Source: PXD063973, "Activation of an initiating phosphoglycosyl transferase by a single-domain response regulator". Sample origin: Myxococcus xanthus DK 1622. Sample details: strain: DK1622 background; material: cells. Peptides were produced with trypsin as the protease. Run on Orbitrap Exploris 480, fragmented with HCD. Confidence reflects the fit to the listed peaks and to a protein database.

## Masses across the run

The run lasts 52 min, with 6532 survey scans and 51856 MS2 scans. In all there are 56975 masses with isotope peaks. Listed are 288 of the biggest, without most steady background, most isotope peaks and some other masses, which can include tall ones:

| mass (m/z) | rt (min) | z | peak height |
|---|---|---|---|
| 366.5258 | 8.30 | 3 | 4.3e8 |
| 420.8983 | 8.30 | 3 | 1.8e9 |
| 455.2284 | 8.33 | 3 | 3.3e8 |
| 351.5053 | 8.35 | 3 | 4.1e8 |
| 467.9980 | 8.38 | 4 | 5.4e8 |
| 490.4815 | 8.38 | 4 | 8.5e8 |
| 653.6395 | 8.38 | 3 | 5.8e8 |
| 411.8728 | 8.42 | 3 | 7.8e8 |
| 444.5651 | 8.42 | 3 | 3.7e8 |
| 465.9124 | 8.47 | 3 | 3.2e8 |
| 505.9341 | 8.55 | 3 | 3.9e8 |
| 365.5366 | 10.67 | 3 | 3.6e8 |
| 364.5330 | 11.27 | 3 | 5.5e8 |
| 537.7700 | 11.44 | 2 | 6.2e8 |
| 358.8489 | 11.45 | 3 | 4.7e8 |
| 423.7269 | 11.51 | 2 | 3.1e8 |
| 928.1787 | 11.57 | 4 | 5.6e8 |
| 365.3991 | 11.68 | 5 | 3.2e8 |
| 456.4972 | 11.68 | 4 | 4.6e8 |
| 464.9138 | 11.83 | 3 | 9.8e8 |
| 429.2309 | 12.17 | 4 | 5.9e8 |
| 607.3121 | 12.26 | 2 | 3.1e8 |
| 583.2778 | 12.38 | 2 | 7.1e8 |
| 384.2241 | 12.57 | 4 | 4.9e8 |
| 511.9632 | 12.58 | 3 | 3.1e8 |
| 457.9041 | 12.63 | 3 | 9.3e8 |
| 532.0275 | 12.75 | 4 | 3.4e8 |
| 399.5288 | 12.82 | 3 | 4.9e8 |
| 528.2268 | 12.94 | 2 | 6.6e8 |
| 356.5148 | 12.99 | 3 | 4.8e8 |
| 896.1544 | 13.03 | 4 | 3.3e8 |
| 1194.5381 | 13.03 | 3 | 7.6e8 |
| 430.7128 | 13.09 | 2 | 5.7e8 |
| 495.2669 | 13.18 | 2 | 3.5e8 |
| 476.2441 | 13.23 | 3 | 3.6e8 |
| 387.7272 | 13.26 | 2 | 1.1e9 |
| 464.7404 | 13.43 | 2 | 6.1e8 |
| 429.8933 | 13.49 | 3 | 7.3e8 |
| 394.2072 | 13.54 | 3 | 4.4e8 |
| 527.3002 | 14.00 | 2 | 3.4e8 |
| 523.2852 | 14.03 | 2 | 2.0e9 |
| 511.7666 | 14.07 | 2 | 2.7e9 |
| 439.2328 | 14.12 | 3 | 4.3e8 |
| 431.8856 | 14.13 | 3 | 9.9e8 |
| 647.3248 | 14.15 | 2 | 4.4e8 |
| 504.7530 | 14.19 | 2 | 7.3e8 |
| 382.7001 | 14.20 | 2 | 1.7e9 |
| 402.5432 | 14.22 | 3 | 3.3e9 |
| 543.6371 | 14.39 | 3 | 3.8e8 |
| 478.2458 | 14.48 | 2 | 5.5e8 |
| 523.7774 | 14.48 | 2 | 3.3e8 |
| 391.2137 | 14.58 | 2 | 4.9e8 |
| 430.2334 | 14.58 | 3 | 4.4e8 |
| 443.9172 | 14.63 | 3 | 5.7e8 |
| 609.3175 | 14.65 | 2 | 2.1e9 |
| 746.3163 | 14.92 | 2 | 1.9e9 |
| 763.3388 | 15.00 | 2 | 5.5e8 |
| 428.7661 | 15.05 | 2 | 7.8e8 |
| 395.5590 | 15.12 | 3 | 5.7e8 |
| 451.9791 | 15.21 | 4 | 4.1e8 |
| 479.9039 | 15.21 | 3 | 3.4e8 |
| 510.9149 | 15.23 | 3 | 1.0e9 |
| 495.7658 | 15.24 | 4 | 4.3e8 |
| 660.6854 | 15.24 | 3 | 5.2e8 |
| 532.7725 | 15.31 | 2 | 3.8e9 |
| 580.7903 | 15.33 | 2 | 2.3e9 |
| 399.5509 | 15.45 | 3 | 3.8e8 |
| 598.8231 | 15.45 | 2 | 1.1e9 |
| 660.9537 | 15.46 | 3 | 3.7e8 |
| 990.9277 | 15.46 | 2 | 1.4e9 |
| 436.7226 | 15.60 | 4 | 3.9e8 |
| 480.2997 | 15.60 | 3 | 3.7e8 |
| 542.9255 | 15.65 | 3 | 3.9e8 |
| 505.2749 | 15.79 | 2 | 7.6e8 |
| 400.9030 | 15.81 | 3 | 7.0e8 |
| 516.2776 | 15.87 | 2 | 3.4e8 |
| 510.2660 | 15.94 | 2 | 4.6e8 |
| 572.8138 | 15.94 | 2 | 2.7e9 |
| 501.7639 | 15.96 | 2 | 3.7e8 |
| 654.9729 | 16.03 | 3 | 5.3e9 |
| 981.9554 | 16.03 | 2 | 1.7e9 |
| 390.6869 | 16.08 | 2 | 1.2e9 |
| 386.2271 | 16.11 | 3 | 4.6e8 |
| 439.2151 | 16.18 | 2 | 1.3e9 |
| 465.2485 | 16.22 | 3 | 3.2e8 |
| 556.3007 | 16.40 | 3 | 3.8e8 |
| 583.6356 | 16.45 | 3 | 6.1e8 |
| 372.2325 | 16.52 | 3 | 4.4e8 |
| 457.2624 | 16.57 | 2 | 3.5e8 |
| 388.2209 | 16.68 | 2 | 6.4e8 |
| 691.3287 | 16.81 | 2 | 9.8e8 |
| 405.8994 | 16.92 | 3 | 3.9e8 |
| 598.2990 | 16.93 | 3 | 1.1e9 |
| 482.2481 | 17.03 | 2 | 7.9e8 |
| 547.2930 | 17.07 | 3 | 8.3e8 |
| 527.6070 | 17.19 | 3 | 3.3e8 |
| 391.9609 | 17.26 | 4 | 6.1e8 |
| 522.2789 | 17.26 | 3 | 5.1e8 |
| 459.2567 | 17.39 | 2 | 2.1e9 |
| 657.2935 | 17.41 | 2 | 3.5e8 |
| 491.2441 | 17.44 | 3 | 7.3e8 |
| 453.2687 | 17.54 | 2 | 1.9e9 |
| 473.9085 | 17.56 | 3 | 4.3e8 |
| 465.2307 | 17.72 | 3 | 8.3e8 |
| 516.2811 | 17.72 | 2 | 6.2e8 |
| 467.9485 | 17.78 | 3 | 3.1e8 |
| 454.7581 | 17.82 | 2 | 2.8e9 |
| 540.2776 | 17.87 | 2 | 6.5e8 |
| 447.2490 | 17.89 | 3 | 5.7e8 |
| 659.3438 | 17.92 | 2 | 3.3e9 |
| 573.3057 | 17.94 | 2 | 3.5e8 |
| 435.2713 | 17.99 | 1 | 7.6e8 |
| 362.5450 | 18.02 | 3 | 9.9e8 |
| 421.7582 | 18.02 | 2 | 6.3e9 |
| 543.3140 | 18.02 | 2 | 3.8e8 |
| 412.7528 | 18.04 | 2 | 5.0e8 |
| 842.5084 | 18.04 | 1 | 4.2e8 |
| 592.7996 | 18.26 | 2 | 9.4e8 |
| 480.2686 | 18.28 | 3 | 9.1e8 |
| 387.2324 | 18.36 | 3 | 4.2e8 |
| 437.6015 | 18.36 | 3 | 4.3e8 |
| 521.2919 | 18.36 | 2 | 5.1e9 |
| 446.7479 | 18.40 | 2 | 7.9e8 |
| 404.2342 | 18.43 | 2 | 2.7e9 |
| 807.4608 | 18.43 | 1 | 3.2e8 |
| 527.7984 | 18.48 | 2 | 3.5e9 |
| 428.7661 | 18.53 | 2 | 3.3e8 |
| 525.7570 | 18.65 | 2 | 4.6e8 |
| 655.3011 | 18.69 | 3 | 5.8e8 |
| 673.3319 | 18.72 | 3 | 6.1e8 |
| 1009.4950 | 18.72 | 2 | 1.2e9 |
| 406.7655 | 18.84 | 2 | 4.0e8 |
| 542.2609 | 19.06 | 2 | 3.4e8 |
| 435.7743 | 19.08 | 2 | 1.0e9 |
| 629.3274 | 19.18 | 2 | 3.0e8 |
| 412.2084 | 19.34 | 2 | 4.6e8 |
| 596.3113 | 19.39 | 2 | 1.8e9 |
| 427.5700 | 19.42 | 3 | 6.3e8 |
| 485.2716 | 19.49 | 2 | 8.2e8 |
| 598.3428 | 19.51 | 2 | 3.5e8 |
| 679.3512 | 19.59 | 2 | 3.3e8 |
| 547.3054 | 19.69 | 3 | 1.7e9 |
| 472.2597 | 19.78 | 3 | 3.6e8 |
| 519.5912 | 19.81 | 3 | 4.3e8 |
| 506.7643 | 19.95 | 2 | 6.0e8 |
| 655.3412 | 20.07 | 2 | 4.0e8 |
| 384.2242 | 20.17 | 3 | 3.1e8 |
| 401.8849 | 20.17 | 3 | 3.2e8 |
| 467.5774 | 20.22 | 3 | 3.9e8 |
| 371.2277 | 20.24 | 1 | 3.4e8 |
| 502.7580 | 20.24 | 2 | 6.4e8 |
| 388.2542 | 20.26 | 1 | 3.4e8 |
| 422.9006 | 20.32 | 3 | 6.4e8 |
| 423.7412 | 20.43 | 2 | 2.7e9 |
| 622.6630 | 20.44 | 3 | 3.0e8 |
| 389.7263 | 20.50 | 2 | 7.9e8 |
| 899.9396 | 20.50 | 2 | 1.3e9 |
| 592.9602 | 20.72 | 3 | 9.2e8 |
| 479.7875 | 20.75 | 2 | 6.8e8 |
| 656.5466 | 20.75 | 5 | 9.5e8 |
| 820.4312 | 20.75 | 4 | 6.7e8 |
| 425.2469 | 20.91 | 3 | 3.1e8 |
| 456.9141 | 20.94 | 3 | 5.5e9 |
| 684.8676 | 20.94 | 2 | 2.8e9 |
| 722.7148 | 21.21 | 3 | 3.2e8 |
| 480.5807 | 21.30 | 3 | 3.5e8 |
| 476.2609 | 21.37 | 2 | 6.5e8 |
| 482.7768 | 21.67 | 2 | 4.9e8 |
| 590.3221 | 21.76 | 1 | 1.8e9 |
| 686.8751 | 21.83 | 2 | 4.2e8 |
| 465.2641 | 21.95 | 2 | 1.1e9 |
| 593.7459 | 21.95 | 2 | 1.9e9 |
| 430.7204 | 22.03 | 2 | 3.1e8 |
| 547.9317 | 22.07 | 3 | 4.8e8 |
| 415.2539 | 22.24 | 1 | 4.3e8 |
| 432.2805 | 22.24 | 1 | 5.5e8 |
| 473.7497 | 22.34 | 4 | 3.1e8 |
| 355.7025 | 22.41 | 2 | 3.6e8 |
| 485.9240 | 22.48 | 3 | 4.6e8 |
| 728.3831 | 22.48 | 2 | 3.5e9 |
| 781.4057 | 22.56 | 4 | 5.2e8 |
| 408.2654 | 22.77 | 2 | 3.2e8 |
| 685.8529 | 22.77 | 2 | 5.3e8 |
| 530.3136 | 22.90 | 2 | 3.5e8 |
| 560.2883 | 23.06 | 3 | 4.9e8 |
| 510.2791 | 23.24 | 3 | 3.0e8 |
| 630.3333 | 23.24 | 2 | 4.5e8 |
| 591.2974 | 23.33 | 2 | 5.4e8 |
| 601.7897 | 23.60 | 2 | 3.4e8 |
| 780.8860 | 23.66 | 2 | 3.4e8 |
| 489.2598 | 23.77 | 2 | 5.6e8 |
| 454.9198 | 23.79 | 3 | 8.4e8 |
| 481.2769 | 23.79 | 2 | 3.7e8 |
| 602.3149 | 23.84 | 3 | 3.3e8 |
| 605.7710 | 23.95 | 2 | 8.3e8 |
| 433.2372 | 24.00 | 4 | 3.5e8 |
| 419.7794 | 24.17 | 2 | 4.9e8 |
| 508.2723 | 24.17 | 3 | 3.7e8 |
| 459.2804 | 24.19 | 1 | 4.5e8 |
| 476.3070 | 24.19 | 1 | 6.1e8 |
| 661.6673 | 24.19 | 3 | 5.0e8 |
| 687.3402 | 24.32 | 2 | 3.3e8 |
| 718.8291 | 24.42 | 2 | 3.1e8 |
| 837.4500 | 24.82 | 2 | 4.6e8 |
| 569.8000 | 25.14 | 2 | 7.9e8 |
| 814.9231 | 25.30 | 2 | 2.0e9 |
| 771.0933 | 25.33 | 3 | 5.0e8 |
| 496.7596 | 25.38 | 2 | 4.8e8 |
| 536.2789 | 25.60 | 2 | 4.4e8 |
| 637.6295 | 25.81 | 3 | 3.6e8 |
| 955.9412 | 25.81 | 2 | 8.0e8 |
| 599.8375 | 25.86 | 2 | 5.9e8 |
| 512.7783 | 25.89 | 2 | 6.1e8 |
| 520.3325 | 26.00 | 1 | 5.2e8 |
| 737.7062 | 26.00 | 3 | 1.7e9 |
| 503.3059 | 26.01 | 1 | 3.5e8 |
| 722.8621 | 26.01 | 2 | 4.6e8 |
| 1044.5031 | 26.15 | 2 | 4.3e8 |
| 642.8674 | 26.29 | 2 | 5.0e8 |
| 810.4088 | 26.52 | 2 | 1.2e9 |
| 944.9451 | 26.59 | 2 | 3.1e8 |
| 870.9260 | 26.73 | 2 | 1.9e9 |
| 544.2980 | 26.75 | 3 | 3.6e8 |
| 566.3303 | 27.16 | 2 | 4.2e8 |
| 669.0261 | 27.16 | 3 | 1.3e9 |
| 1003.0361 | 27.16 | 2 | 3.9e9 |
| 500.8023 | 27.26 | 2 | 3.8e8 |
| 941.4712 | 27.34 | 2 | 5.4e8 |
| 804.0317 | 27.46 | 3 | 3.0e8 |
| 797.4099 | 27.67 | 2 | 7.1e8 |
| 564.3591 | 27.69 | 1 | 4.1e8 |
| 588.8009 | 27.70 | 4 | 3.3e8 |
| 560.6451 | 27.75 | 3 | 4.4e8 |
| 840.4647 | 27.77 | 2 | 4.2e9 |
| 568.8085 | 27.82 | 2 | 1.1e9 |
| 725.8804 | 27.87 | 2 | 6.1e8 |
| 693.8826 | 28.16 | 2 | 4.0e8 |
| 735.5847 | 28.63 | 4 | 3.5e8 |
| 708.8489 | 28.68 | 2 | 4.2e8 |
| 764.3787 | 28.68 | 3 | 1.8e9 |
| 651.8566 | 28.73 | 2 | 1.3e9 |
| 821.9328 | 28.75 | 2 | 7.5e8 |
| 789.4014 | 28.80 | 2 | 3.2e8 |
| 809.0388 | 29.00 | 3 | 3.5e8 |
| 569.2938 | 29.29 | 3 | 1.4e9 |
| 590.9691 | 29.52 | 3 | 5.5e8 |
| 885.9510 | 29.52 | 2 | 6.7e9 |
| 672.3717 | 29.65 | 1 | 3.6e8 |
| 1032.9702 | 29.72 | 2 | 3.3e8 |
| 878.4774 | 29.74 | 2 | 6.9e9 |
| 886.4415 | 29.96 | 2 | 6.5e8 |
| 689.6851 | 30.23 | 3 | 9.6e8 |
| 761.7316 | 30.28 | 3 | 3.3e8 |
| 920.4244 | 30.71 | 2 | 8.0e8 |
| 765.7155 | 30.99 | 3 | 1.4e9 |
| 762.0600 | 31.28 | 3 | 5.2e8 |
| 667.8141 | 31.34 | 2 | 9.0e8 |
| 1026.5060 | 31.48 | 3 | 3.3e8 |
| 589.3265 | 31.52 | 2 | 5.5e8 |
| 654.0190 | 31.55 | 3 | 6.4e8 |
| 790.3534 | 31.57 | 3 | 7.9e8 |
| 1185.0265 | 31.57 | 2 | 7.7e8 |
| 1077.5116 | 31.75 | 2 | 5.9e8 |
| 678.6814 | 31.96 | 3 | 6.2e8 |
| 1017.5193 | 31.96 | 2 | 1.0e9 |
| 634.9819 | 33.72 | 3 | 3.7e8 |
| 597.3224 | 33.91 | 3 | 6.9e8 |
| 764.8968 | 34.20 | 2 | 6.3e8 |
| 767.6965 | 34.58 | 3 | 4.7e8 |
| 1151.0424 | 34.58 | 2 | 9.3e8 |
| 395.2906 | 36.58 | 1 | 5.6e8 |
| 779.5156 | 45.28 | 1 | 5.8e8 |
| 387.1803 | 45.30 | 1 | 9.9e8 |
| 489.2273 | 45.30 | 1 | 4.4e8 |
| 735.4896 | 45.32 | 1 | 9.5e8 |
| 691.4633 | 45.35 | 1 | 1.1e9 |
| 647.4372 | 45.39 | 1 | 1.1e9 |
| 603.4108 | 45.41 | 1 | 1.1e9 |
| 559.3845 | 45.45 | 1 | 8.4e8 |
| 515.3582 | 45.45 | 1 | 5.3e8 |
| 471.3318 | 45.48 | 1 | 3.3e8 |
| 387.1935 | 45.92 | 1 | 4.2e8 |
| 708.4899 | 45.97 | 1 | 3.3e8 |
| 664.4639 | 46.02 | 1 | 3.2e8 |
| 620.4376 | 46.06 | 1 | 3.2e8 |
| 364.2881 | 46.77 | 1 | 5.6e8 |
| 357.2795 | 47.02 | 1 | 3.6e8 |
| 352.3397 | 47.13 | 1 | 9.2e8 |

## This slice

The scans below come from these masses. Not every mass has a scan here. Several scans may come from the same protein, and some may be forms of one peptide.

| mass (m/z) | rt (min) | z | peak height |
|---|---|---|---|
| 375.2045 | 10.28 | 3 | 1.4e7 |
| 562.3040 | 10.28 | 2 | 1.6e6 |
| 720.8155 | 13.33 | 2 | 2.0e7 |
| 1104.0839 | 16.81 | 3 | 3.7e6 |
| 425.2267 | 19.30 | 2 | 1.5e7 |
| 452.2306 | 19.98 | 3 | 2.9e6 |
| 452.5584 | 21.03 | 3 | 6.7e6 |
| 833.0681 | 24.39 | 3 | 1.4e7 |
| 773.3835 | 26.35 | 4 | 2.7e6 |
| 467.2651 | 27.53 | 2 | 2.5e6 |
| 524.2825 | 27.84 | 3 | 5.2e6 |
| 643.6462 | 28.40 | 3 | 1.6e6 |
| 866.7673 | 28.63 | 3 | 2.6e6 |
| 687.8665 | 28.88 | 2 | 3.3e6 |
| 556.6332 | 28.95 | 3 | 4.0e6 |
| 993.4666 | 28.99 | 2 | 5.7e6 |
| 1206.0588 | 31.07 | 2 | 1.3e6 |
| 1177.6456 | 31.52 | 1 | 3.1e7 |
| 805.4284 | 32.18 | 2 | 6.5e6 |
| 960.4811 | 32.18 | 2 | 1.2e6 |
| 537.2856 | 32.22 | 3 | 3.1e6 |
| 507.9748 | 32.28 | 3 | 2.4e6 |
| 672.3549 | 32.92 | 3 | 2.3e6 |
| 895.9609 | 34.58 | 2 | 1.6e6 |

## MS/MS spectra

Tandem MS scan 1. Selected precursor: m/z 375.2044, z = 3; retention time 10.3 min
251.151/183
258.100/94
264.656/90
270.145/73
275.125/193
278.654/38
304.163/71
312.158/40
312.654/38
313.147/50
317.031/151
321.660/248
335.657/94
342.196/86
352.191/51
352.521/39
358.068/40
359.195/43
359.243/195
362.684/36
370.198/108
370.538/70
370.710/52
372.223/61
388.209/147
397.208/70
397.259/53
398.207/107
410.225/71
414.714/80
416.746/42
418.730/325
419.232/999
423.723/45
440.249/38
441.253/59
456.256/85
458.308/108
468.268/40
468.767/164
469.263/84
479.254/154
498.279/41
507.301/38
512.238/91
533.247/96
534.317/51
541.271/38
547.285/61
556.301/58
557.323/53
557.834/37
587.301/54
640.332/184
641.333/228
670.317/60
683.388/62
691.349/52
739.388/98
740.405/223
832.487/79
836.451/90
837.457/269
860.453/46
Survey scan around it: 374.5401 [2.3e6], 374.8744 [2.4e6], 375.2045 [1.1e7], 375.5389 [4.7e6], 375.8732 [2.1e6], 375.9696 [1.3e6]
Top candidate: STVPVKDSYK (99%)
Source protein: NAD glycohydrolase translocation F5/8 type C domain-containing protein (MXAN_2312, Q1D9Z1)
Identified fragments: y7++ = 418.730, y5 = 640.332, y6++ = 370.198, y6 = 739.388, y4 = 512.238, y7 = 836.451, b3-H2O = 270.145, y3 = 397.208, y5-NH3++ = 312.158, y8++ = 468.268

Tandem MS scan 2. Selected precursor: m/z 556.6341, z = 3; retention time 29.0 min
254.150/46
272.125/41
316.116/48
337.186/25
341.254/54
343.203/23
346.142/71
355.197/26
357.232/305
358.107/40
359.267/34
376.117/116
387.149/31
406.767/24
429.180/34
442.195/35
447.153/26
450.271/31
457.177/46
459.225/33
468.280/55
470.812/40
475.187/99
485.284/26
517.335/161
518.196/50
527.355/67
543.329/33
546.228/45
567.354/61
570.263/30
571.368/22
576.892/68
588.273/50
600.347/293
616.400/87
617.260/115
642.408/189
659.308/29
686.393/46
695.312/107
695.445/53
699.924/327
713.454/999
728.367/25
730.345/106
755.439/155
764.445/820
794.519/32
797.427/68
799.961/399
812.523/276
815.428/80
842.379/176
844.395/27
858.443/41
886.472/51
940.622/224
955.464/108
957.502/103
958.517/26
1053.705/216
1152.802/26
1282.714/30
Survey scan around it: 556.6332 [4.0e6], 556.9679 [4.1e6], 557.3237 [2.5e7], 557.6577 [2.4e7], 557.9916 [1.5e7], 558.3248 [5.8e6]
Top candidate: HQVTGGDFLLGSLARP (80%)
Source protein: NAD glycohydrolase translocation F5/8 type C domain-containing protein (MXAN_2312, Q1D9Z1), if the peptide is right
Identified fragments: y6 = 600.347, b8 = 842.379, b9 = 955.464, b7 = 695.312, y5 = 543.329

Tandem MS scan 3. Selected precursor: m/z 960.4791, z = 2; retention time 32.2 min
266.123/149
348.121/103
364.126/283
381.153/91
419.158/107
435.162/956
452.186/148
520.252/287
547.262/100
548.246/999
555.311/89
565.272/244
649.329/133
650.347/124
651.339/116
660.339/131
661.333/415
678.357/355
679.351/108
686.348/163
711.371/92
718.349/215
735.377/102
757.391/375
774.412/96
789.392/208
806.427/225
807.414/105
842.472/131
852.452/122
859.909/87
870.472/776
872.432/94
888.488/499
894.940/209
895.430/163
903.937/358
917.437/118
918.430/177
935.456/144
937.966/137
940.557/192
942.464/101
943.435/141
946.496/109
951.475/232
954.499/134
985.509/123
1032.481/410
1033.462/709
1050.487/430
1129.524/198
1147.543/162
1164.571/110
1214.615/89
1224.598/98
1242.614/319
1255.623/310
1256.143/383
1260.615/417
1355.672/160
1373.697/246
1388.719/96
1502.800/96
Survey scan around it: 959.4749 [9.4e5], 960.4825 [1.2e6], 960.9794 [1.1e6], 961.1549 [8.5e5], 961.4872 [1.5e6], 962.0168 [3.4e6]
Top candidate: DVFNALEPVQQEFVRE (85%)
Source protein: Diiron oxygenase (MXAN_1292, Q1DCS4)
Identified fragments: y10 = 1260.615, y5-H2O = 661.333, y11-H2O++ = 678.357, y10-H2O = 1242.614, y11 = 1373.697, p-H2O++ = 951.475, b7 = 789.392, y7-NH3 = 918.430, y11-H2O = 1355.672, y7 = 935.456, b6 = 660.339, b9 = 985.509, y7-H2O = 917.437, y5 = 679.351, y6 = 807.414, b5 = 547.262, b11-NH3 = 1224.598

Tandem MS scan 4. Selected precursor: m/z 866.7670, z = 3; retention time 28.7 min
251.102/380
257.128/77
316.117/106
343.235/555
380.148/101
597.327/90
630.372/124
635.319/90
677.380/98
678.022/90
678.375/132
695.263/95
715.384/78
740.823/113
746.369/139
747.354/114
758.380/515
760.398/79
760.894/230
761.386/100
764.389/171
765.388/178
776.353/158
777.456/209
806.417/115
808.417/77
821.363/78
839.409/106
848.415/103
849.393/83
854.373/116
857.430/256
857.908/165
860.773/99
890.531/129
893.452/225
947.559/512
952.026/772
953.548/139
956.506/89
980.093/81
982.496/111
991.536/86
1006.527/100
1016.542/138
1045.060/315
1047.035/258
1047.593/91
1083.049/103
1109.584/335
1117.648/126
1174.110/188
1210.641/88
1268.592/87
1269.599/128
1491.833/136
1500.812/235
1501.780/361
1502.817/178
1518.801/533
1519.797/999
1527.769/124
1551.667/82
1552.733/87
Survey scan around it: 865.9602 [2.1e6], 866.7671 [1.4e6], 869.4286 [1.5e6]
Top candidate: SYEEGEPPRGNTYAVGLFSTVPVK picked at isotope +1 (99%)
Source protein: NAD glycohydrolase translocation F5/8 type C domain-containing protein (MXAN_2312, Q1D9Z1)
Identified fragments: y18++ = 952.026, y3 = 343.235, y9 = 947.559, b2 = 251.102, y21++ = 1109.584, y20++ = 1045.060, y7 = 777.456, y22++ = 1174.110, b14++ = 776.353, y19++ = 1016.542, y8 = 890.531, y11 = 1117.648, y6 = 630.372, b16++ = 854.373, b13++ = 740.823, internal-EEG = 316.117, b3 = 380.148, p-NH3+++ = 860.773, b6 = 695.263, b14 = 1551.667

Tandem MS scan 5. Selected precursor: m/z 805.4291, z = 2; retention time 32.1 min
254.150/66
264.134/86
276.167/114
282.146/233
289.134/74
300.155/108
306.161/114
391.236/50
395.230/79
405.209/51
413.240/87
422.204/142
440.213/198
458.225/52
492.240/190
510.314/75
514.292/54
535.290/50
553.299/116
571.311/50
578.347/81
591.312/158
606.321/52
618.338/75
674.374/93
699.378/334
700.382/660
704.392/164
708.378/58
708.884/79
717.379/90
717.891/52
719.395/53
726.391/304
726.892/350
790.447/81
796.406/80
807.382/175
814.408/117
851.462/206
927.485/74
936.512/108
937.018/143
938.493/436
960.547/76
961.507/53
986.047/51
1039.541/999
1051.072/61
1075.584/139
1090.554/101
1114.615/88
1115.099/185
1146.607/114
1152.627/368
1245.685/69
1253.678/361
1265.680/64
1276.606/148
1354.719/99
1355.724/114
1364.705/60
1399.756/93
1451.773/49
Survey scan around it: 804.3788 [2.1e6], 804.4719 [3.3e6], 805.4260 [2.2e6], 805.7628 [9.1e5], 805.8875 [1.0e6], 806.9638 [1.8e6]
Top candidate: ASPTTITSFLVSETR (99%)
Source protein: NAD glycohydrolase translocation F5/8 type C domain-containing protein (MXAN_2312, Q1D9Z1)
Identified fragments: y9 = 1039.541, y8 = 938.493, y10 = 1152.627, y11 = 1253.678, y13++ iso1 = 726.892, y13++ = 726.391, internal-PTT-H2O = 282.146, y7 = 851.462, b5-H2O = 440.213, y4 = 492.240, y6 = 704.392, y5 = 591.312, b6-H2O = 553.299, y12 iso1 = 1355.724, y2 = 276.167, internal-PTT = 300.155, y12 = 1354.719, y13-H2O++ = 717.379, internal-PTTI = 413.240, y11-H2O++ = 618.338, b5 = 458.225, y3 = 405.209, b6 = 571.311, y13 = 1451.773

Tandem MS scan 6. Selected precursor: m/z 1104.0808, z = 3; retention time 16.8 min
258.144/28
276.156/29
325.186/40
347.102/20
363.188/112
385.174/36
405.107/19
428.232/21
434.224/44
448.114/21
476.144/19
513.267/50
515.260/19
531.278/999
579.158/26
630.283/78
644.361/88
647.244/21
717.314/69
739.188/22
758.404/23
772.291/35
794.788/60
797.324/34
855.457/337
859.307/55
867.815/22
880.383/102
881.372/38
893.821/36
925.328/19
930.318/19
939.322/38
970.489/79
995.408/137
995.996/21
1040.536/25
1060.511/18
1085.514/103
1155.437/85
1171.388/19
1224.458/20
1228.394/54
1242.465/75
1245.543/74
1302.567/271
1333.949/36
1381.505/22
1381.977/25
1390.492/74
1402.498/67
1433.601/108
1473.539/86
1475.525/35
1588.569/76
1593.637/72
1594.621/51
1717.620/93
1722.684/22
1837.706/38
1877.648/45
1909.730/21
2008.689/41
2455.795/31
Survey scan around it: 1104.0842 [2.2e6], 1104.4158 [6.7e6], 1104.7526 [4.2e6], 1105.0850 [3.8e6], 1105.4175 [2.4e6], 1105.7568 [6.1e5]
Top candidate: AGTREDSYDC(cam)SC(cam)ADEC(cam)MGC(cam)DDPNLPASEK (99%)
Source protein: NAD glycohydrolase translocation F5/8 type C domain-containing protein (MXAN_2312, Q1D9Z1)
Identified fragments: y5 = 531.278, y8 = 855.457, y12 = 1302.567, b9 = 995.408, y3 = 363.188, y13 = 1433.601, y10 = 1085.514, b8 = 880.383, b15 = 1717.620, y6 = 644.361, b13 = 1473.539, b10 = 1155.437, y9 = 970.489, b6 = 630.283, b14 = 1588.569, b11 = 1242.465, b24++ = 1390.492, y11 = 1245.543, y14 = 1593.637, b7 = 717.314, b12 = 1402.498, b14++ = 794.788, b15++ = 859.307, b21++ = 1228.394, y5-H2O = 513.267, b16 = 1877.648, y4 = 434.224, b17 = 2008.689, internal-PNL = 325.186, y16 = 1837.706, b16++ = 939.322, b23++ = 1333.949, internal-PASE = 385.174, y14++ = 797.324, b21 = 2455.795, y2 = 276.156, y2-H2O = 258.144, b24-NH3++ = 1381.977, y7 = 758.404, y15 = 1722.684, internal-GC(cam)DD = 448.114, y8++ = 428.232, b11-H2O = 1224.458, internal-C(cam)AD = 347.102, internal-DEC(cam) = 405.107, b5 = 515.260, b16-H2O++ = 930.318, internal-C(cam)ADE = 476.144

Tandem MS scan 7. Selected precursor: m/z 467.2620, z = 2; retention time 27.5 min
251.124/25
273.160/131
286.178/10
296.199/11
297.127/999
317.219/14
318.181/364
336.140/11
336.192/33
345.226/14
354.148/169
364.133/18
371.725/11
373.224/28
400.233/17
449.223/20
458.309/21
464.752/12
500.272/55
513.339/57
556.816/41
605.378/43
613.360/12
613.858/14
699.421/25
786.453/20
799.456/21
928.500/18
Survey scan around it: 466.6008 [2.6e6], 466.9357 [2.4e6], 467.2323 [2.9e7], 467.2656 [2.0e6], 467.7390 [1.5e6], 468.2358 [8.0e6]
Top candidate: FSWPVVAK (85%)
Source protein: Glycosyl transferase, group 1 (MXAN_1030, Q1DDI2)
Identified fragments: y5 = 513.339, y6 = 699.421, y7 = 786.453, y3 = 317.219
Looks chimeric with: TALLAEGHFLIGR, charge 3, m/z 466.60; its peaks: b3 = 286.178, y3 = 345.226, y4 = 458.309, y5 = 605.378, y7 = 799.456, y8 = 928.500

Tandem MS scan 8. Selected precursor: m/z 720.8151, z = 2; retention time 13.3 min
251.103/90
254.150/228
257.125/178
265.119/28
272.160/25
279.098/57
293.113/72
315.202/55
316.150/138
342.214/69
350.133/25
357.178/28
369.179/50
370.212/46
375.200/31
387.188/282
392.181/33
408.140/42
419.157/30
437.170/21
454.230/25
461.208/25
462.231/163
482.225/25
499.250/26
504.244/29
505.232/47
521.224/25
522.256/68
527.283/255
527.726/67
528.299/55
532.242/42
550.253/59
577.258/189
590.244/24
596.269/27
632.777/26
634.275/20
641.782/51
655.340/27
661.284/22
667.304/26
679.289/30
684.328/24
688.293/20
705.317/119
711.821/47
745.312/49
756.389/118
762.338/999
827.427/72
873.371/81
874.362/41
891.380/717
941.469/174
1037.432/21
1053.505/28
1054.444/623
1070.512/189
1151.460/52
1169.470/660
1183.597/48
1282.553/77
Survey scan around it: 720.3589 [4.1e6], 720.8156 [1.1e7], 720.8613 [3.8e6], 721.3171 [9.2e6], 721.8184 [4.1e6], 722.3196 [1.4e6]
Top candidate: ASLDYEGQDSEAR (99%)
Source protein: NAD glycohydrolase translocation F5/8 type C domain-containing protein (MXAN_2312, Q1D9Z1)
Identified fragments: y7 = 762.338, y8 = 891.380, y10 = 1169.470, y9 = 1054.444, b4 = 387.188, b3-H2O = 254.150, y5 = 577.258, y4 = 462.231, internal-SLD = 316.150, y6 = 705.317, internal-DY-CO = 251.103, y8-H2O = 873.371, y11 = 1282.553, internal-YE = 293.113, a5 = 522.256, y9++ = 527.726, b5 = 550.253, internal-DY = 279.098, y10-H2O = 1151.460, y11++ = 641.782, b4-H2O = 369.179, y7-NH3 = 745.312, internal-DYE = 408.140, b5-H2O = 532.242, y8-NH3 = 874.362, internal-LDY = 392.181, y3 = 375.200, b6 = 679.289, internal-YE-CO = 265.119, y11-H2O++ = 632.777, internal-LDYE = 521.224, b3 = 272.160, internal-YEG = 350.133, b6-H2O = 661.284, y6-NH3 = 688.293

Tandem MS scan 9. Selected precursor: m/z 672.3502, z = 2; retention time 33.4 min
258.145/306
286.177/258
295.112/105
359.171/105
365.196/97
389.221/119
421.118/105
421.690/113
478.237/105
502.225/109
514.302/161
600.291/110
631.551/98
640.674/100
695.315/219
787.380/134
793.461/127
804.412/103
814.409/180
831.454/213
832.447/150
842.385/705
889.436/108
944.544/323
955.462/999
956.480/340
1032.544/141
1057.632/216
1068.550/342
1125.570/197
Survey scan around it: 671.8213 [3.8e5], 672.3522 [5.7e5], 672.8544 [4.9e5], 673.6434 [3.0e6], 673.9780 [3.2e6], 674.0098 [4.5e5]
Top candidate: HQVTGGDFLLGSL (99%)
Source protein: NAD glycohydrolase translocation F5/8 type C domain-containing protein (MXAN_2312, Q1D9Z1)
Identified fragments: b9 = 955.462, b8 = 842.385, b10 = 1068.550, y3-H2O = 258.145, b7 = 695.315, b11 = 1125.570, b8++ = 421.690, b9++ = 478.237, b3 = 365.196

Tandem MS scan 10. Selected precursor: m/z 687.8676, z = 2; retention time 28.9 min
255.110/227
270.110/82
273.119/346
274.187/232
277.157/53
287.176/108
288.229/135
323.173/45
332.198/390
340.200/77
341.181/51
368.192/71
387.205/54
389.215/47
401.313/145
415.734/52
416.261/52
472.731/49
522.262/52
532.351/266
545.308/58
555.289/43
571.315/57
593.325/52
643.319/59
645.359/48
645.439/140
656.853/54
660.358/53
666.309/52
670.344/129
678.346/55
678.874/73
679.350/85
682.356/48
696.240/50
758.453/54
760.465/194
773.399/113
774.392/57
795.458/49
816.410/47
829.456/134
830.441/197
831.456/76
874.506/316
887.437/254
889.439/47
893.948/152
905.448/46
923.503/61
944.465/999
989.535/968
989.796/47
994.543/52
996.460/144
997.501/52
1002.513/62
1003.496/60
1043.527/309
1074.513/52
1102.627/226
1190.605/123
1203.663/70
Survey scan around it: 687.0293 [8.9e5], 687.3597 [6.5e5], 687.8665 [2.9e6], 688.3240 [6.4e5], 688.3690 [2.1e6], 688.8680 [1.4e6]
Top candidate: ALFVGGGPMEGALR (90%)
Source protein: Glycosyl transferase, group 1 (MXAN_1030, Q1DDI2)
Identified fragments: y10 = 944.465, b3 = 332.198, y11 = 1043.527, y9 = 887.437, y12 = 1190.605, y7 = 773.399, p-NH3++ = 679.350, b6 = 545.308, y7++ = 387.205, y4 = 416.261, y11++ = 522.262, y10++ = 472.731

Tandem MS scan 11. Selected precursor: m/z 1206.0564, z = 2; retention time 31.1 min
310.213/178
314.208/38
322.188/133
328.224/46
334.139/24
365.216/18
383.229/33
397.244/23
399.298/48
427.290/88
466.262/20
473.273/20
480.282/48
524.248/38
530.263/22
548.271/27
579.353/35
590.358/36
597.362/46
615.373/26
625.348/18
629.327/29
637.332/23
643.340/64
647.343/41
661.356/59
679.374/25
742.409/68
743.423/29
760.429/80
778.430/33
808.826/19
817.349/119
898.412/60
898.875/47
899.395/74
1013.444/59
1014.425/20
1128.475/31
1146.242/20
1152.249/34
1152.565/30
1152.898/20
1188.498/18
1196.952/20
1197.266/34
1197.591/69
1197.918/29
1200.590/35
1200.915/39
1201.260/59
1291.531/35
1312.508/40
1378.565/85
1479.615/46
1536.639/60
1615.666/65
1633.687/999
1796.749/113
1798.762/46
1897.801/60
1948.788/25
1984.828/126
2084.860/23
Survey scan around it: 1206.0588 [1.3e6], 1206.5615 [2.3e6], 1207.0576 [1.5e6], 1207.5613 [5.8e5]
Top candidate: LTLVSTYPGTSYDDTC(cam)LSDFR (99%)
Source protein: NAD glycohydrolase translocation F5/8 type C domain-containing protein (MXAN_2312, Q1D9Z1)
Identified fragments: y14 = 1633.687, b3-H2O = 310.213, y2 = 322.188, y17 = 1984.828, y14++ = 817.349, y15 = 1796.749, b4 = 427.290, y11 = 1378.565, b7-H2O = 760.429, y14-H2O = 1615.666, y7 = 898.412, y16 = 1897.801, y13 = 1536.639, y8 = 1013.444, a4 = 399.298, y15++ = 898.875, b3 = 328.224, y12 = 1479.615, b6-H2O = 597.362, y4 = 524.248, internal-TLV = 314.208, y10 = 1291.531, b7 = 778.430, y9 = 1128.475, b6 = 615.373, y5 = 637.332, y14-NH3++ = 808.826

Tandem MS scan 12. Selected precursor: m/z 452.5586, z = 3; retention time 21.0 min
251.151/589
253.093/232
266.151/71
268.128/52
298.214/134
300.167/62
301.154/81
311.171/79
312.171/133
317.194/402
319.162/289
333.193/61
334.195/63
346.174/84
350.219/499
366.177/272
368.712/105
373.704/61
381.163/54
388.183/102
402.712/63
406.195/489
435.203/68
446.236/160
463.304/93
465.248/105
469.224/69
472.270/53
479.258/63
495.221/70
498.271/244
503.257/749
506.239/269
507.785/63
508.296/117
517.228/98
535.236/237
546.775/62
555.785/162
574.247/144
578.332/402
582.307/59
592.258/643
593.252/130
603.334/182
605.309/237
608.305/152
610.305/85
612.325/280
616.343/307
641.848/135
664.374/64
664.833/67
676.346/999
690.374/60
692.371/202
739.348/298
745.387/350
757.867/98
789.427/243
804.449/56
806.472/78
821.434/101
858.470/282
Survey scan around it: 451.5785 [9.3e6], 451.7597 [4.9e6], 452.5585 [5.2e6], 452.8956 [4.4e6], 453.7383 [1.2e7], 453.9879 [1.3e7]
Top candidate: IHVIDWGESN(deam)GK (95%)
Source protein: NAD glycohydrolase translocation F5/8 type C domain-containing protein (MXAN_2312, Q1D9Z1)
Identified fragments: y6 = 592.258, b2 = 251.151, b3 = 350.219, y4 = 406.195, b5 = 578.332, y3 = 319.162, y5 = 535.236, y6-H2O = 574.247, internal-HVID = 465.248, y4-H2O = 388.183, b7 = 821.434, y5-H2O = 517.228, b4 = 463.304, y3-H2O = 301.154, b6-H2O++ = 373.704, y7-NH3++ = 381.163

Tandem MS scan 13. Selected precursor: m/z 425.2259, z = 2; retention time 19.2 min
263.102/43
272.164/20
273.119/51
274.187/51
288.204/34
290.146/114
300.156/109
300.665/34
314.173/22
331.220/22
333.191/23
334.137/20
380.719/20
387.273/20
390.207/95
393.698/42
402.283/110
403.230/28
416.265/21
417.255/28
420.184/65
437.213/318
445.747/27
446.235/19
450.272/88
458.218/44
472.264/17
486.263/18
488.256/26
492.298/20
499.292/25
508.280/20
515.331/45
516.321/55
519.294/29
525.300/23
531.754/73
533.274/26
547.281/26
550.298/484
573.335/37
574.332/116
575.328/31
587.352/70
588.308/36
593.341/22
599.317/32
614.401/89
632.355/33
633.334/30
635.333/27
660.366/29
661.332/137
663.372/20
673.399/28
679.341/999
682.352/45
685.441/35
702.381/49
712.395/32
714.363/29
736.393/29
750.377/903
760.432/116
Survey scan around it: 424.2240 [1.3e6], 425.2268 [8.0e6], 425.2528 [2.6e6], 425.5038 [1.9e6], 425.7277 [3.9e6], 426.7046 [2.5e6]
Top candidate: VAELFDR (99%)
Source protein: NAD glycohydrolase translocation F5/8 type C domain-containing protein (MXAN_2312, Q1D9Z1)
Identified fragments: y5 = 679.341, y6 = 750.377, y4 = 550.298, y3 = 437.213, y5-H2O = 661.332, y2 = 290.146, b3 = 300.156, y3-NH3 = 420.184, y2-NH3 = 273.119, internal-FD = 263.102, y4-NH3 = 533.274, internal-AEL = 314.173

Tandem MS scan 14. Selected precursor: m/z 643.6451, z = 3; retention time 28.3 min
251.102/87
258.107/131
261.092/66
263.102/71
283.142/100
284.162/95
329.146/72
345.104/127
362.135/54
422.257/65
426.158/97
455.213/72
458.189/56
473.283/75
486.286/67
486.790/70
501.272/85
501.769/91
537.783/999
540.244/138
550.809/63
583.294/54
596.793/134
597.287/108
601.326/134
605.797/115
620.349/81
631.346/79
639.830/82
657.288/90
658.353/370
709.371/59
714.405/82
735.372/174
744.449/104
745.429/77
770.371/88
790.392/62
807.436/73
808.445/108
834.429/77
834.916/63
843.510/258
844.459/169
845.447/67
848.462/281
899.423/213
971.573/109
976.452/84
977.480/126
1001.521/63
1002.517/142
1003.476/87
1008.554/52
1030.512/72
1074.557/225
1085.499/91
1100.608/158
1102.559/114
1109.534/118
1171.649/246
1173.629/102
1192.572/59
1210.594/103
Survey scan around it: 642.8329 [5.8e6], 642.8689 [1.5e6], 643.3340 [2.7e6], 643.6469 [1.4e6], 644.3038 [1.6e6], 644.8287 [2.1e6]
Top candidate: GRGEGEAIEWWGPELSR (90%)
Source protein: NAD glycohydrolase translocation F5/8 type C domain-containing protein (MXAN_2312, Q1D9Z1)
Identified fragments: y6 = 658.353, b9 = 899.423, y5 = 601.326, b10 = 1085.499, b7 = 657.288, b8 = 770.371, y8 = 1030.512, b7++ = 329.146

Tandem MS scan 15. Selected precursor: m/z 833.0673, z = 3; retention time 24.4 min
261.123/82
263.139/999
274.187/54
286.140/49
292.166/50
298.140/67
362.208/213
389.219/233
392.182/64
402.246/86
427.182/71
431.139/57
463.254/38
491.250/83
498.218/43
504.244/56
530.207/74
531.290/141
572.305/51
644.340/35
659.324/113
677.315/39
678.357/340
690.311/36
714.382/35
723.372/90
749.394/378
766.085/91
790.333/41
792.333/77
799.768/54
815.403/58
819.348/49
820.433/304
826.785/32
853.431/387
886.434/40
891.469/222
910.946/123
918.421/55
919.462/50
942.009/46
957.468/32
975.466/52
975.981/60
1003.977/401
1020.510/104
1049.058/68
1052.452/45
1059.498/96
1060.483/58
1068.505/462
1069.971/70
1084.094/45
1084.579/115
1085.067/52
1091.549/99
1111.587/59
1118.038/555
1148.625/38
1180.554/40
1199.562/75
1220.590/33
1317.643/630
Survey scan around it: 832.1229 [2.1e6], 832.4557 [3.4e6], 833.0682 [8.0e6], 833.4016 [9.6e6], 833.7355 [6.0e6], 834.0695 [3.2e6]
Top candidate: VYVEGEDPYKPEAEAAAFEQVR (99%)
Source protein: NAD glycohydrolase translocation F5/8 type C domain-containing protein (MXAN_2312, Q1D9Z1)
Identified fragments: b2 = 263.139, y12 = 1317.643, y20++ = 1118.038, y19++ = 1068.505, y18++ = 1003.977, y15++ = 853.431, y6 = 749.394, y5 = 678.357, y7 = 820.433, internal-PYK = 389.219, y8 = 891.469, b3 = 362.208, y4 = 531.290, y16++ = 910.946, y12++ = 659.324, y9 = 1020.510, y10 = 1091.549, y19-H2O++ = 1059.498, y13++ = 723.372, y3 = 402.246, b4 = 491.250, internal-PY = 261.123, y21++ = 1199.562, internal-PEAE = 427.182, internal-PEA = 298.140, internal-YVE = 392.182, internal-EGED = 431.139, internal-DPYK = 504.244, y2 = 274.187, y17++ = 975.466, internal-YK = 292.166, internal-VEG = 286.140, b9 = 1052.452, internal-PEAEA = 498.218, b10 = 1180.554, b6 = 677.315, a4 = 463.254, y11 = 1220.590

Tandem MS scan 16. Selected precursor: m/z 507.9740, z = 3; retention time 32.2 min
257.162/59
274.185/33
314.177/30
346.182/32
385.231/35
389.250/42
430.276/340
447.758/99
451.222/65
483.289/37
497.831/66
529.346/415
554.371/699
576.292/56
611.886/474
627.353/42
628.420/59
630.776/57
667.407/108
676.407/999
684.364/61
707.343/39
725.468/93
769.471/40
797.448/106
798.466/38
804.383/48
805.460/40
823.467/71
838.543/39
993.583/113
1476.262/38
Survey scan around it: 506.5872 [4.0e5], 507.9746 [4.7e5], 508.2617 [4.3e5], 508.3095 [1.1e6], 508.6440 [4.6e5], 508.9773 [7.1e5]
Top candidate: GLEDLRLPVVGVVR (99%)
Source protein: Diiron oxygenase (MXAN_1292, Q1DCS4)
Identified fragments: y12++ = 676.407, y10++ = 554.371, y11++ = 611.886, y5 = 529.346, y4 = 430.276, b9 = 993.583, y12-H2O++ = 667.407, b7 = 797.448, b8++ = 447.758, y7 = 725.468, y9++ = 497.831, b6 = 684.364, y6 = 628.420, y2-NH3 = 257.162, y8 = 838.543, y2 = 274.185

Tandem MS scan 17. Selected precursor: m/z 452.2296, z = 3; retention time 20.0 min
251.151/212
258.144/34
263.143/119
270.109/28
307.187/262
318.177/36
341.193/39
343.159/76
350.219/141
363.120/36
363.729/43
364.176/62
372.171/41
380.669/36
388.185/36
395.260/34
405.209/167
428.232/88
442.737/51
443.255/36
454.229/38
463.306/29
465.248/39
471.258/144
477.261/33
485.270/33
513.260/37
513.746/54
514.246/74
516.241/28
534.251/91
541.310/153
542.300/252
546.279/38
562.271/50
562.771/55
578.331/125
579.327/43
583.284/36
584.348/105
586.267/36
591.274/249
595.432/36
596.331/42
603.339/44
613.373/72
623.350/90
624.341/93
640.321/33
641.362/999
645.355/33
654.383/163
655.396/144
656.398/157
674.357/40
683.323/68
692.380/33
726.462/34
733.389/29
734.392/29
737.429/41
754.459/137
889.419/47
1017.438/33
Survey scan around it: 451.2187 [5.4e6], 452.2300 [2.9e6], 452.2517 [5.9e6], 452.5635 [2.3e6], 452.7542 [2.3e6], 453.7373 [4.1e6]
Relative to scan 12, this peptide measures about 0.99 Da lighter. The peaks in common include that scan's b2, b3, b4 and b5. Shifted by that mass: that scan's y3 to 318.177, y4 to 405.209, y5 to 534.251, y6 to 591.274.
Top candidate: IHVIDWGESNGK (99%)
Source protein: NAD glycohydrolase translocation F5/8 type C domain-containing protein (MXAN_2312, Q1D9Z1)
Identified fragments: y6 = 591.274, b2 = 251.151, y4 = 405.209, b3 = 350.219, b5 = 578.331, y5 = 534.251, internal-HVID = 465.248, y3 = 318.177, y7-NH3++ = 380.669, y4-NH3 = 388.185, b4 = 463.306, y5-H2O = 516.241

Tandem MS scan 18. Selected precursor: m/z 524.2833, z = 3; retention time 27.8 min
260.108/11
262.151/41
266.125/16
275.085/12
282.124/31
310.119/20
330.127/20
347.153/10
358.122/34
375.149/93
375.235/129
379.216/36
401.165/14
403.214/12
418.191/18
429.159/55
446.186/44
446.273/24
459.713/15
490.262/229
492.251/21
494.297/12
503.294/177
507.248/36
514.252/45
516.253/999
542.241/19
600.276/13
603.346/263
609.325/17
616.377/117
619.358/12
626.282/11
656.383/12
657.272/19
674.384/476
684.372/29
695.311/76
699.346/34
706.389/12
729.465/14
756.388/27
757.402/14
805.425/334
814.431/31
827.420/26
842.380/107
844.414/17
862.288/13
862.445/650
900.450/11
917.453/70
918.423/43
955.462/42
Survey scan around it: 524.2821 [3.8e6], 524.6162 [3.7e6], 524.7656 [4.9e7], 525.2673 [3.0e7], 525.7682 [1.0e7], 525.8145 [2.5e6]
Against scan 9, this peptide measures about 227.14 Da heavier. Shared peaks include scan 9's b7, b8 and b9.
Top candidate: HQVTGGDFLLGSLAR (90%)
Source protein: NAD glycohydrolase translocation F5/8 type C domain-containing protein (MXAN_2312, Q1D9Z1)
Identified fragments: y5 = 503.294, y6 = 616.377, b8 = 842.380, b7 = 695.311, b9 = 955.462, y4 = 446.273, b2 = 266.125, y7 = 729.465

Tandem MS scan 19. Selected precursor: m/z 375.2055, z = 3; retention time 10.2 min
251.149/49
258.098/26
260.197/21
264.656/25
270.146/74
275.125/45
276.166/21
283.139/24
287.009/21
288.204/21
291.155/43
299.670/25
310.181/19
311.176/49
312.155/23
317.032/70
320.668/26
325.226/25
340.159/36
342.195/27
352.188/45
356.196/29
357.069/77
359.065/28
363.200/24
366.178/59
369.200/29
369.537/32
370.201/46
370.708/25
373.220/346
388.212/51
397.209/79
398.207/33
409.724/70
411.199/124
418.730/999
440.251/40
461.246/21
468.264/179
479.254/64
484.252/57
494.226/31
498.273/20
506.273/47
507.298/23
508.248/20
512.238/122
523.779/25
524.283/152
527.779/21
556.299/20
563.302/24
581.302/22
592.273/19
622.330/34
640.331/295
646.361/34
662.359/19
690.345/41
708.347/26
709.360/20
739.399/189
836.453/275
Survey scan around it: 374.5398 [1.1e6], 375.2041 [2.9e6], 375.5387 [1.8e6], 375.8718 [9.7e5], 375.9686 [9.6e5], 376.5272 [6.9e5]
The same precursor as scan 1 and at about the same time. The peaks in common include that scan's y3, y4, y5, y6, y6++, y7, y7++ and y8++.
Top candidate: STVPVKDSYK (99%)
Source protein: NAD glycohydrolase translocation F5/8 type C domain-containing protein (MXAN_2312, Q1D9Z1)
Identified fragments: y7++ = 418.730, y5 = 640.331, y7 = 836.453, y6 = 739.399, y8++ = 468.264, y4 = 512.238, y3 = 397.209, b3-H2O = 270.146, y7-H2O++ = 409.724, y6++ = 370.201, internal-PVKDSY = 690.345, internal-PVKD = 440.251, p-H2O+++ iso1 = 369.537, y4-H2O = 494.226, p-H2O+++ = 369.200, y5++ = 320.668, internal-PVK = 325.226, y5-NH3++ = 312.155

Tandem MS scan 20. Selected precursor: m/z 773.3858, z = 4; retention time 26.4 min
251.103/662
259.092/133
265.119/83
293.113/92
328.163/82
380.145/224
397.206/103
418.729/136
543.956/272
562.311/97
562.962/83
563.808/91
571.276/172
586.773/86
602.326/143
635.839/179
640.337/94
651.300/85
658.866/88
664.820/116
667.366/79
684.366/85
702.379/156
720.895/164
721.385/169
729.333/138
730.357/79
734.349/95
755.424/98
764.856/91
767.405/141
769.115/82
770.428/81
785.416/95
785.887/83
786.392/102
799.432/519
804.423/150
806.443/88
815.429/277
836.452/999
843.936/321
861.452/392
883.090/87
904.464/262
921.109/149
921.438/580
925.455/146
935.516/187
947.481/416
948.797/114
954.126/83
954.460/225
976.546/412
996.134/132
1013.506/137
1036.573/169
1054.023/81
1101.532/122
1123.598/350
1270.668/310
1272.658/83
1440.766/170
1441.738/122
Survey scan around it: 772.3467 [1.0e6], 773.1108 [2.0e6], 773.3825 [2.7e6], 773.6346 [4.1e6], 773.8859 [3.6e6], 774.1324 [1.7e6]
Against scan 19, this peptide measures about 1966.92 Da heavier. Recurring here: scan 19's y3, y5, y7 and y7++.
Top candidate: SYEEGEPPRGNTYAVGLFSTVPVKDSYK (90%)
Source protein: NAD glycohydrolase translocation F5/8 type C domain-containing protein (MXAN_2312, Q1D9Z1)
Identified fragments: y7 = 836.452, b2 = 251.103, y22+++ = 799.432, y26+++ = 947.481, y24+++ = 861.452, y10 = 1123.598, y11 = 1270.668, y25+++ = 904.464, b3 = 380.145, y8 = 935.516, y11++ = 635.839, y13 = 1440.766, y6-H2O = 721.385, y9 = 1036.573, y13++ = 720.895, y7++ = 418.729, internal-EE = 259.092, y3 = 397.206, y10++ = 562.311, y5 = 640.337, internal-YE = 293.113, internal-TY = 265.119, p-NH3++++ = 769.115, y14++ = 770.428

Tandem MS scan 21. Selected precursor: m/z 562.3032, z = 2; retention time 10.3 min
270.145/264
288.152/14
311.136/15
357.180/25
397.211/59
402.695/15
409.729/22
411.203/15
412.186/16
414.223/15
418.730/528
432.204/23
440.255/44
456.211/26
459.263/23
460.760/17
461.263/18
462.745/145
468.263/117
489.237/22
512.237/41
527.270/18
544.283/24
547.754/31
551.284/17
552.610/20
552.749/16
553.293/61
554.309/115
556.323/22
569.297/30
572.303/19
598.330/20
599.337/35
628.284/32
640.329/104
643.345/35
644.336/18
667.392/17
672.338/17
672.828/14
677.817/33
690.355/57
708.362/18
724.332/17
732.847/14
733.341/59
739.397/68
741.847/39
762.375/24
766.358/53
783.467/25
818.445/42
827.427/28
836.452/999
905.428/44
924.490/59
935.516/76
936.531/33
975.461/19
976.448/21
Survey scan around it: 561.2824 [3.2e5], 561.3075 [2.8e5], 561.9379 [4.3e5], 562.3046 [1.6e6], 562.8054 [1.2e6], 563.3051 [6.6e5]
Same neutral mass as scan 1, at another charge and at about the same time. Shared peaks include that scan's y3, y4, y5, y6, y7, y7++ and y8++.
Top candidate: STVPVKDSYK (99%)
Source protein: NAD glycohydrolase translocation F5/8 type C domain-containing protein (MXAN_2312, Q1D9Z1)
Identified fragments: y7 = 836.452, y7++ = 418.730, b3-H2O = 270.145, y8++ = 468.263, y5 = 640.329, y8 = 935.516, y6 = 739.397, p-H2O++ = 553.293, y3 = 397.211, y7-H2O = 818.445, y4 = 512.237, y8-H2O++ = 459.263, y7-H2O++ = 409.729, b3 = 288.152

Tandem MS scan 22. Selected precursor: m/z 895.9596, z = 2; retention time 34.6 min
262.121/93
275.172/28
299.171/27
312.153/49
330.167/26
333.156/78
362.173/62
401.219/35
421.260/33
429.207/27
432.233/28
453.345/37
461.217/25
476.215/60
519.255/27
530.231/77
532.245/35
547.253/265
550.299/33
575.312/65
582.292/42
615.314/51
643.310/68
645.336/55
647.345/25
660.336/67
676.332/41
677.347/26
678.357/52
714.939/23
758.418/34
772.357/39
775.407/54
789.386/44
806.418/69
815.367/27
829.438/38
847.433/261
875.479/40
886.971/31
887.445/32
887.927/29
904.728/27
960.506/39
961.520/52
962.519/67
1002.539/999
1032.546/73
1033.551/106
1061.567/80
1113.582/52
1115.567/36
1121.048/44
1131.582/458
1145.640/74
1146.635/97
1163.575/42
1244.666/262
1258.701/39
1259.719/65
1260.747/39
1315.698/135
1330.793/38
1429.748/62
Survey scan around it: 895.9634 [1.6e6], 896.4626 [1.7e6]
Compared with scan 3, this peptide measures about 129.04 Da lighter. Recurring here: scan 3's b5, b6 and b7. Shifted by that mass: that scan's y5 to 550.299 (y4 here), y7 to 806.418 (y6 here), y10 to 1131.582 (y9 here), y11 to 1244.666 (y10 here).
Top candidate: DVFNALEPVQQEFVR (99%)
Source protein: Diiron oxygenase (MXAN_1292, Q1DCS4)
Identified fragments: y8 = 1002.539, y9 = 1131.582, b5 = 547.253, y10 = 1244.666, y11 = 1315.698, internal-FN = 262.121, internal-FNA = 333.156, b5-NH3 = 530.231, y6 = 806.418, b6-NH3 = 643.310, b6 = 660.336, y12 = 1429.748, b3 = 362.173, b4 = 476.215, y5 = 678.357, b7 = 789.386, internal-PVQQE = 582.292, b7-NH3 = 772.357, y14-H2O++ = 829.438, y3 = 421.260, y4 = 550.299, p-NH3++ = 887.445, internal-NAL = 299.171, a5 = 519.255
Looks chimeric with: LSEMALLASVVHTYQK, charge 2, m/z 895.48; its peaks: y2 = 275.172, b3 = 330.167, b5 = 532.245, b7 = 758.418, y6 = 775.407, y9 = 1032.546, y10 = 1145.640

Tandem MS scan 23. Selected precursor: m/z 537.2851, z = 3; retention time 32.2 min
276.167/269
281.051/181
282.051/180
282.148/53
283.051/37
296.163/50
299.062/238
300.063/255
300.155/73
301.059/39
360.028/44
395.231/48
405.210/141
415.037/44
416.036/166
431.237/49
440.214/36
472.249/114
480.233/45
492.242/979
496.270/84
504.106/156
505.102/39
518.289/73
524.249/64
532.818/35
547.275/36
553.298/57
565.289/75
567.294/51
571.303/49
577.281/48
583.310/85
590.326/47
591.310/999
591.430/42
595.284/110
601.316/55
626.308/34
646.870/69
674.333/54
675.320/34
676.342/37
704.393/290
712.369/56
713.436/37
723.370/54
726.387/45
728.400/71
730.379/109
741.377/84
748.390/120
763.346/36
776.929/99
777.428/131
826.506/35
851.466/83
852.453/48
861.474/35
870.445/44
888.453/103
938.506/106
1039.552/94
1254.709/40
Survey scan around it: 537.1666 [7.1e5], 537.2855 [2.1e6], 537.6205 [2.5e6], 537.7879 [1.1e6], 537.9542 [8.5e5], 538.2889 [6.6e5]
The same neutral mass as scan 5, in a different charge state and at about the same time. Shared peaks include scan 5's y3, y4, y5, y6, y7, y8, y9 and y13++.
Top candidate: ASPTTITSFLVSETR (99%)
Source protein: NAD glycohydrolase translocation F5/8 type C domain-containing protein (MXAN_2312, Q1D9Z1)
Identified fragments: y5 = 591.310, y4 = 492.242, y6 = 704.393, y2 = 276.167, y3 = 405.210, y8 = 938.506, b9-H2O = 888.453, y9 = 1039.552, b8-H2O = 741.377, y7 = 851.466, internal-PTT = 300.155, b6-H2O = 553.298, internal-PTTITS = 601.316, y5++ = 296.163, b6 = 571.303, y13++ = 726.387, b5-H2O = 440.214
Looks chimeric with: SHADLAPYIDHTLLKPEAR, charge 4, m/z 537.54; its peaks: y4 = 472.249, b5 = 524.249, b6 = 595.284, y6 = 713.436

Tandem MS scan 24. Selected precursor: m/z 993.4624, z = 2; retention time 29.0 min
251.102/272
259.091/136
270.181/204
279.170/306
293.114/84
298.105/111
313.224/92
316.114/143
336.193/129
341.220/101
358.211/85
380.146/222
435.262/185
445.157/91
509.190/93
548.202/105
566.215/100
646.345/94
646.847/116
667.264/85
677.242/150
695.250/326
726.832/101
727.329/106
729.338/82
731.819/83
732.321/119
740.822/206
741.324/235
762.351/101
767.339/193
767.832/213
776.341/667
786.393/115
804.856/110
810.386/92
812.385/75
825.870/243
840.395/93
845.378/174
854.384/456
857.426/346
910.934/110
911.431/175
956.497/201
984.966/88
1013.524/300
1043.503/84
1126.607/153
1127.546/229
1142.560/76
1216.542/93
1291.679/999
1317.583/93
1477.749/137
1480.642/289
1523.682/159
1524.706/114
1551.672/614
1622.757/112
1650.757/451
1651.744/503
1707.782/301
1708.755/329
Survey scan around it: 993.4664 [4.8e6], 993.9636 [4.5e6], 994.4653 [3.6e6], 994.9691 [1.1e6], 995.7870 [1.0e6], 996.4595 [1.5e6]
Top candidate: SYEEGEPPRGNTYAVGLF (99%)
Source protein: NAD glycohydrolase translocation F5/8 type C domain-containing protein (MXAN_2312, Q1D9Z1)
Identified fragments: y12 = 1291.679, b14++ = 776.341, b14 = 1551.672, b16++ = 854.384, b15 = 1650.757, b6 = 695.250, y2 = 279.170, b16 = 1707.782, b13 = 1480.642, b2 = 251.102, b15++ = 825.870, b13++ iso1 = 741.324, b3 = 380.146, b14-NH3++ = 767.832, b13++ = 740.822, internal-VGL = 270.181, b14-H2O++ = 767.339, y4 = 435.262, b17++ iso1 = 911.431, b16-H2O++ = 845.378, a14 = 1523.682, b6-H2O = 677.242, internal-EEG = 316.114, y14 = 1477.749, internal-EE = 259.091, y3 = 336.193, b13-NH3++ = 732.321, y12++ iso1 = 646.847, a15 = 1622.757, internal-EEG-H2O = 298.105, b17++ = 910.934, b5-H2O = 548.202, internal-AVGL = 341.220, b5 = 566.215, y12++ = 646.345, b12 = 1317.583, b4 = 509.190, b11 = 1216.542, internal-EEGE = 445.157, p-NH3++ = 984.966, internal-YE = 293.114, b13-H2O++ = 731.819

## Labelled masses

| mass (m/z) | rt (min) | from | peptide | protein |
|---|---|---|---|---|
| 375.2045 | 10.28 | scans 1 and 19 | STVPVKDSYK | NAD glycohydrolase translocation F5/8 type C domain-containing protein (Q1D9Z1) |
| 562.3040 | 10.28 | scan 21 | STVPVKDSYK | NAD glycohydrolase translocation F5/8 type C domain-containing protein (Q1D9Z1) |
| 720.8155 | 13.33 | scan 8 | ASLDYEGQDSEAR | NAD glycohydrolase translocation F5/8 type C domain-containing protein (Q1D9Z1) |
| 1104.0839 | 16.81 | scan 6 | AGTREDSYDC(cam)SC(cam)ADEC(cam)MGC(cam)DDPNLPASEK | NAD glycohydrolase translocation F5/8 type C domain-containing protein (Q1D9Z1) |
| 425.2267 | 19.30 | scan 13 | VAELFDR | NAD glycohydrolase translocation F5/8 type C domain-containing protein (Q1D9Z1) |
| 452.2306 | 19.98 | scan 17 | IHVIDWGESNGK | NAD glycohydrolase translocation F5/8 type C domain-containing protein (Q1D9Z1) |
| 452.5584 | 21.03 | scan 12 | IHVIDWGESN(deam)GK | NAD glycohydrolase translocation F5/8 type C domain-containing protein (Q1D9Z1) |
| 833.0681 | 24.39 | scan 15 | VYVEGEDPYKPEAEAAAFEQVR | NAD glycohydrolase translocation F5/8 type C domain-containing protein (Q1D9Z1) |
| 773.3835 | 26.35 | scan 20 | SYEEGEPPRGNTYAVGLFSTVPVKDSYK | NAD glycohydrolase translocation F5/8 type C domain-containing protein (Q1D9Z1) |
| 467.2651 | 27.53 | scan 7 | FSWPVVAK | Glycosyl transferase, group 1 (Q1DDI2) |
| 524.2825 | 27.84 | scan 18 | HQVTGGDFLLGSLAR | NAD glycohydrolase translocation F5/8 type C domain-containing protein (Q1D9Z1) |
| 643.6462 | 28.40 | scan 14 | GRGEGEAIEWWGPELSR | NAD glycohydrolase translocation F5/8 type C domain-containing protein (Q1D9Z1) |
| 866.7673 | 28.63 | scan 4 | SYEEGEPPRGNTYAVGLFSTVPVK picked at isotope +1 | NAD glycohydrolase translocation F5/8 type C domain-containing protein (Q1D9Z1) |
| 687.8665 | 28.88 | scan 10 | ALFVGGGPMEGALR | Glycosyl transferase, group 1 (Q1DDI2) |
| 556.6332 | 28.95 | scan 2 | HQVTGGDFLLGSLARP (uncertain) | NAD glycohydrolase translocation F5/8 type C domain-containing protein (Q1D9Z1), if the peptide is right |
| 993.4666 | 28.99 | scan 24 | SYEEGEPPRGNTYAVGLF | NAD glycohydrolase translocation F5/8 type C domain-containing protein (Q1D9Z1) |
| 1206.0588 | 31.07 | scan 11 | LTLVSTYPGTSYDDTC(cam)LSDFR | NAD glycohydrolase translocation F5/8 type C domain-containing protein (Q1D9Z1) |
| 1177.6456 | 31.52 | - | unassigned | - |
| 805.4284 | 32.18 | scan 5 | ASPTTITSFLVSETR | NAD glycohydrolase translocation F5/8 type C domain-containing protein (Q1D9Z1) |
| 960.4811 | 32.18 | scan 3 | DVFNALEPVQQEFVRE | Diiron oxygenase (Q1DCS4) |
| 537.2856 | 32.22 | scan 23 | ASPTTITSFLVSETR | NAD glycohydrolase translocation F5/8 type C domain-containing protein (Q1D9Z1) |
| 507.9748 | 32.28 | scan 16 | GLEDLRLPVVGVVR | Diiron oxygenase (Q1DCS4) |
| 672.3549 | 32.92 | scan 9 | HQVTGGDFLLGSL | NAD glycohydrolase translocation F5/8 type C domain-containing protein (Q1D9Z1) |
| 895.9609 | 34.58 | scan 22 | DVFNALEPVQQEFVR | Diiron oxygenase (Q1DCS4) |

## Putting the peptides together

- Scans 1, 4, 5, 6, 8, 9, 11, 12, 13, 14, 15, 17, 18, 19, 20, 21, 23 and 24: 14 peptides of NAD glycohydrolase translocation F5/8 type C domain-containing protein (MXAN_2312, Q1D9Z1). These scans cover residues 68-84, 157-199, 235-262, 271-290, 371-399, 402-416 and 470-496 of its 508 residues. Scan 2 may belong here too.
- Scans 3, 16 and 22: 3 peptides of Diiron oxygenase (MXAN_1292, Q1DCS4). These scans cover residues 168-181 and 252-267 of its 340 residues.
- Scans 7 and 10: 2 peptides of Glycosyl transferase, group 1 (MXAN_1030, Q1DDI2). These scans cover residues 234-247 and 362-369 of its 383 residues.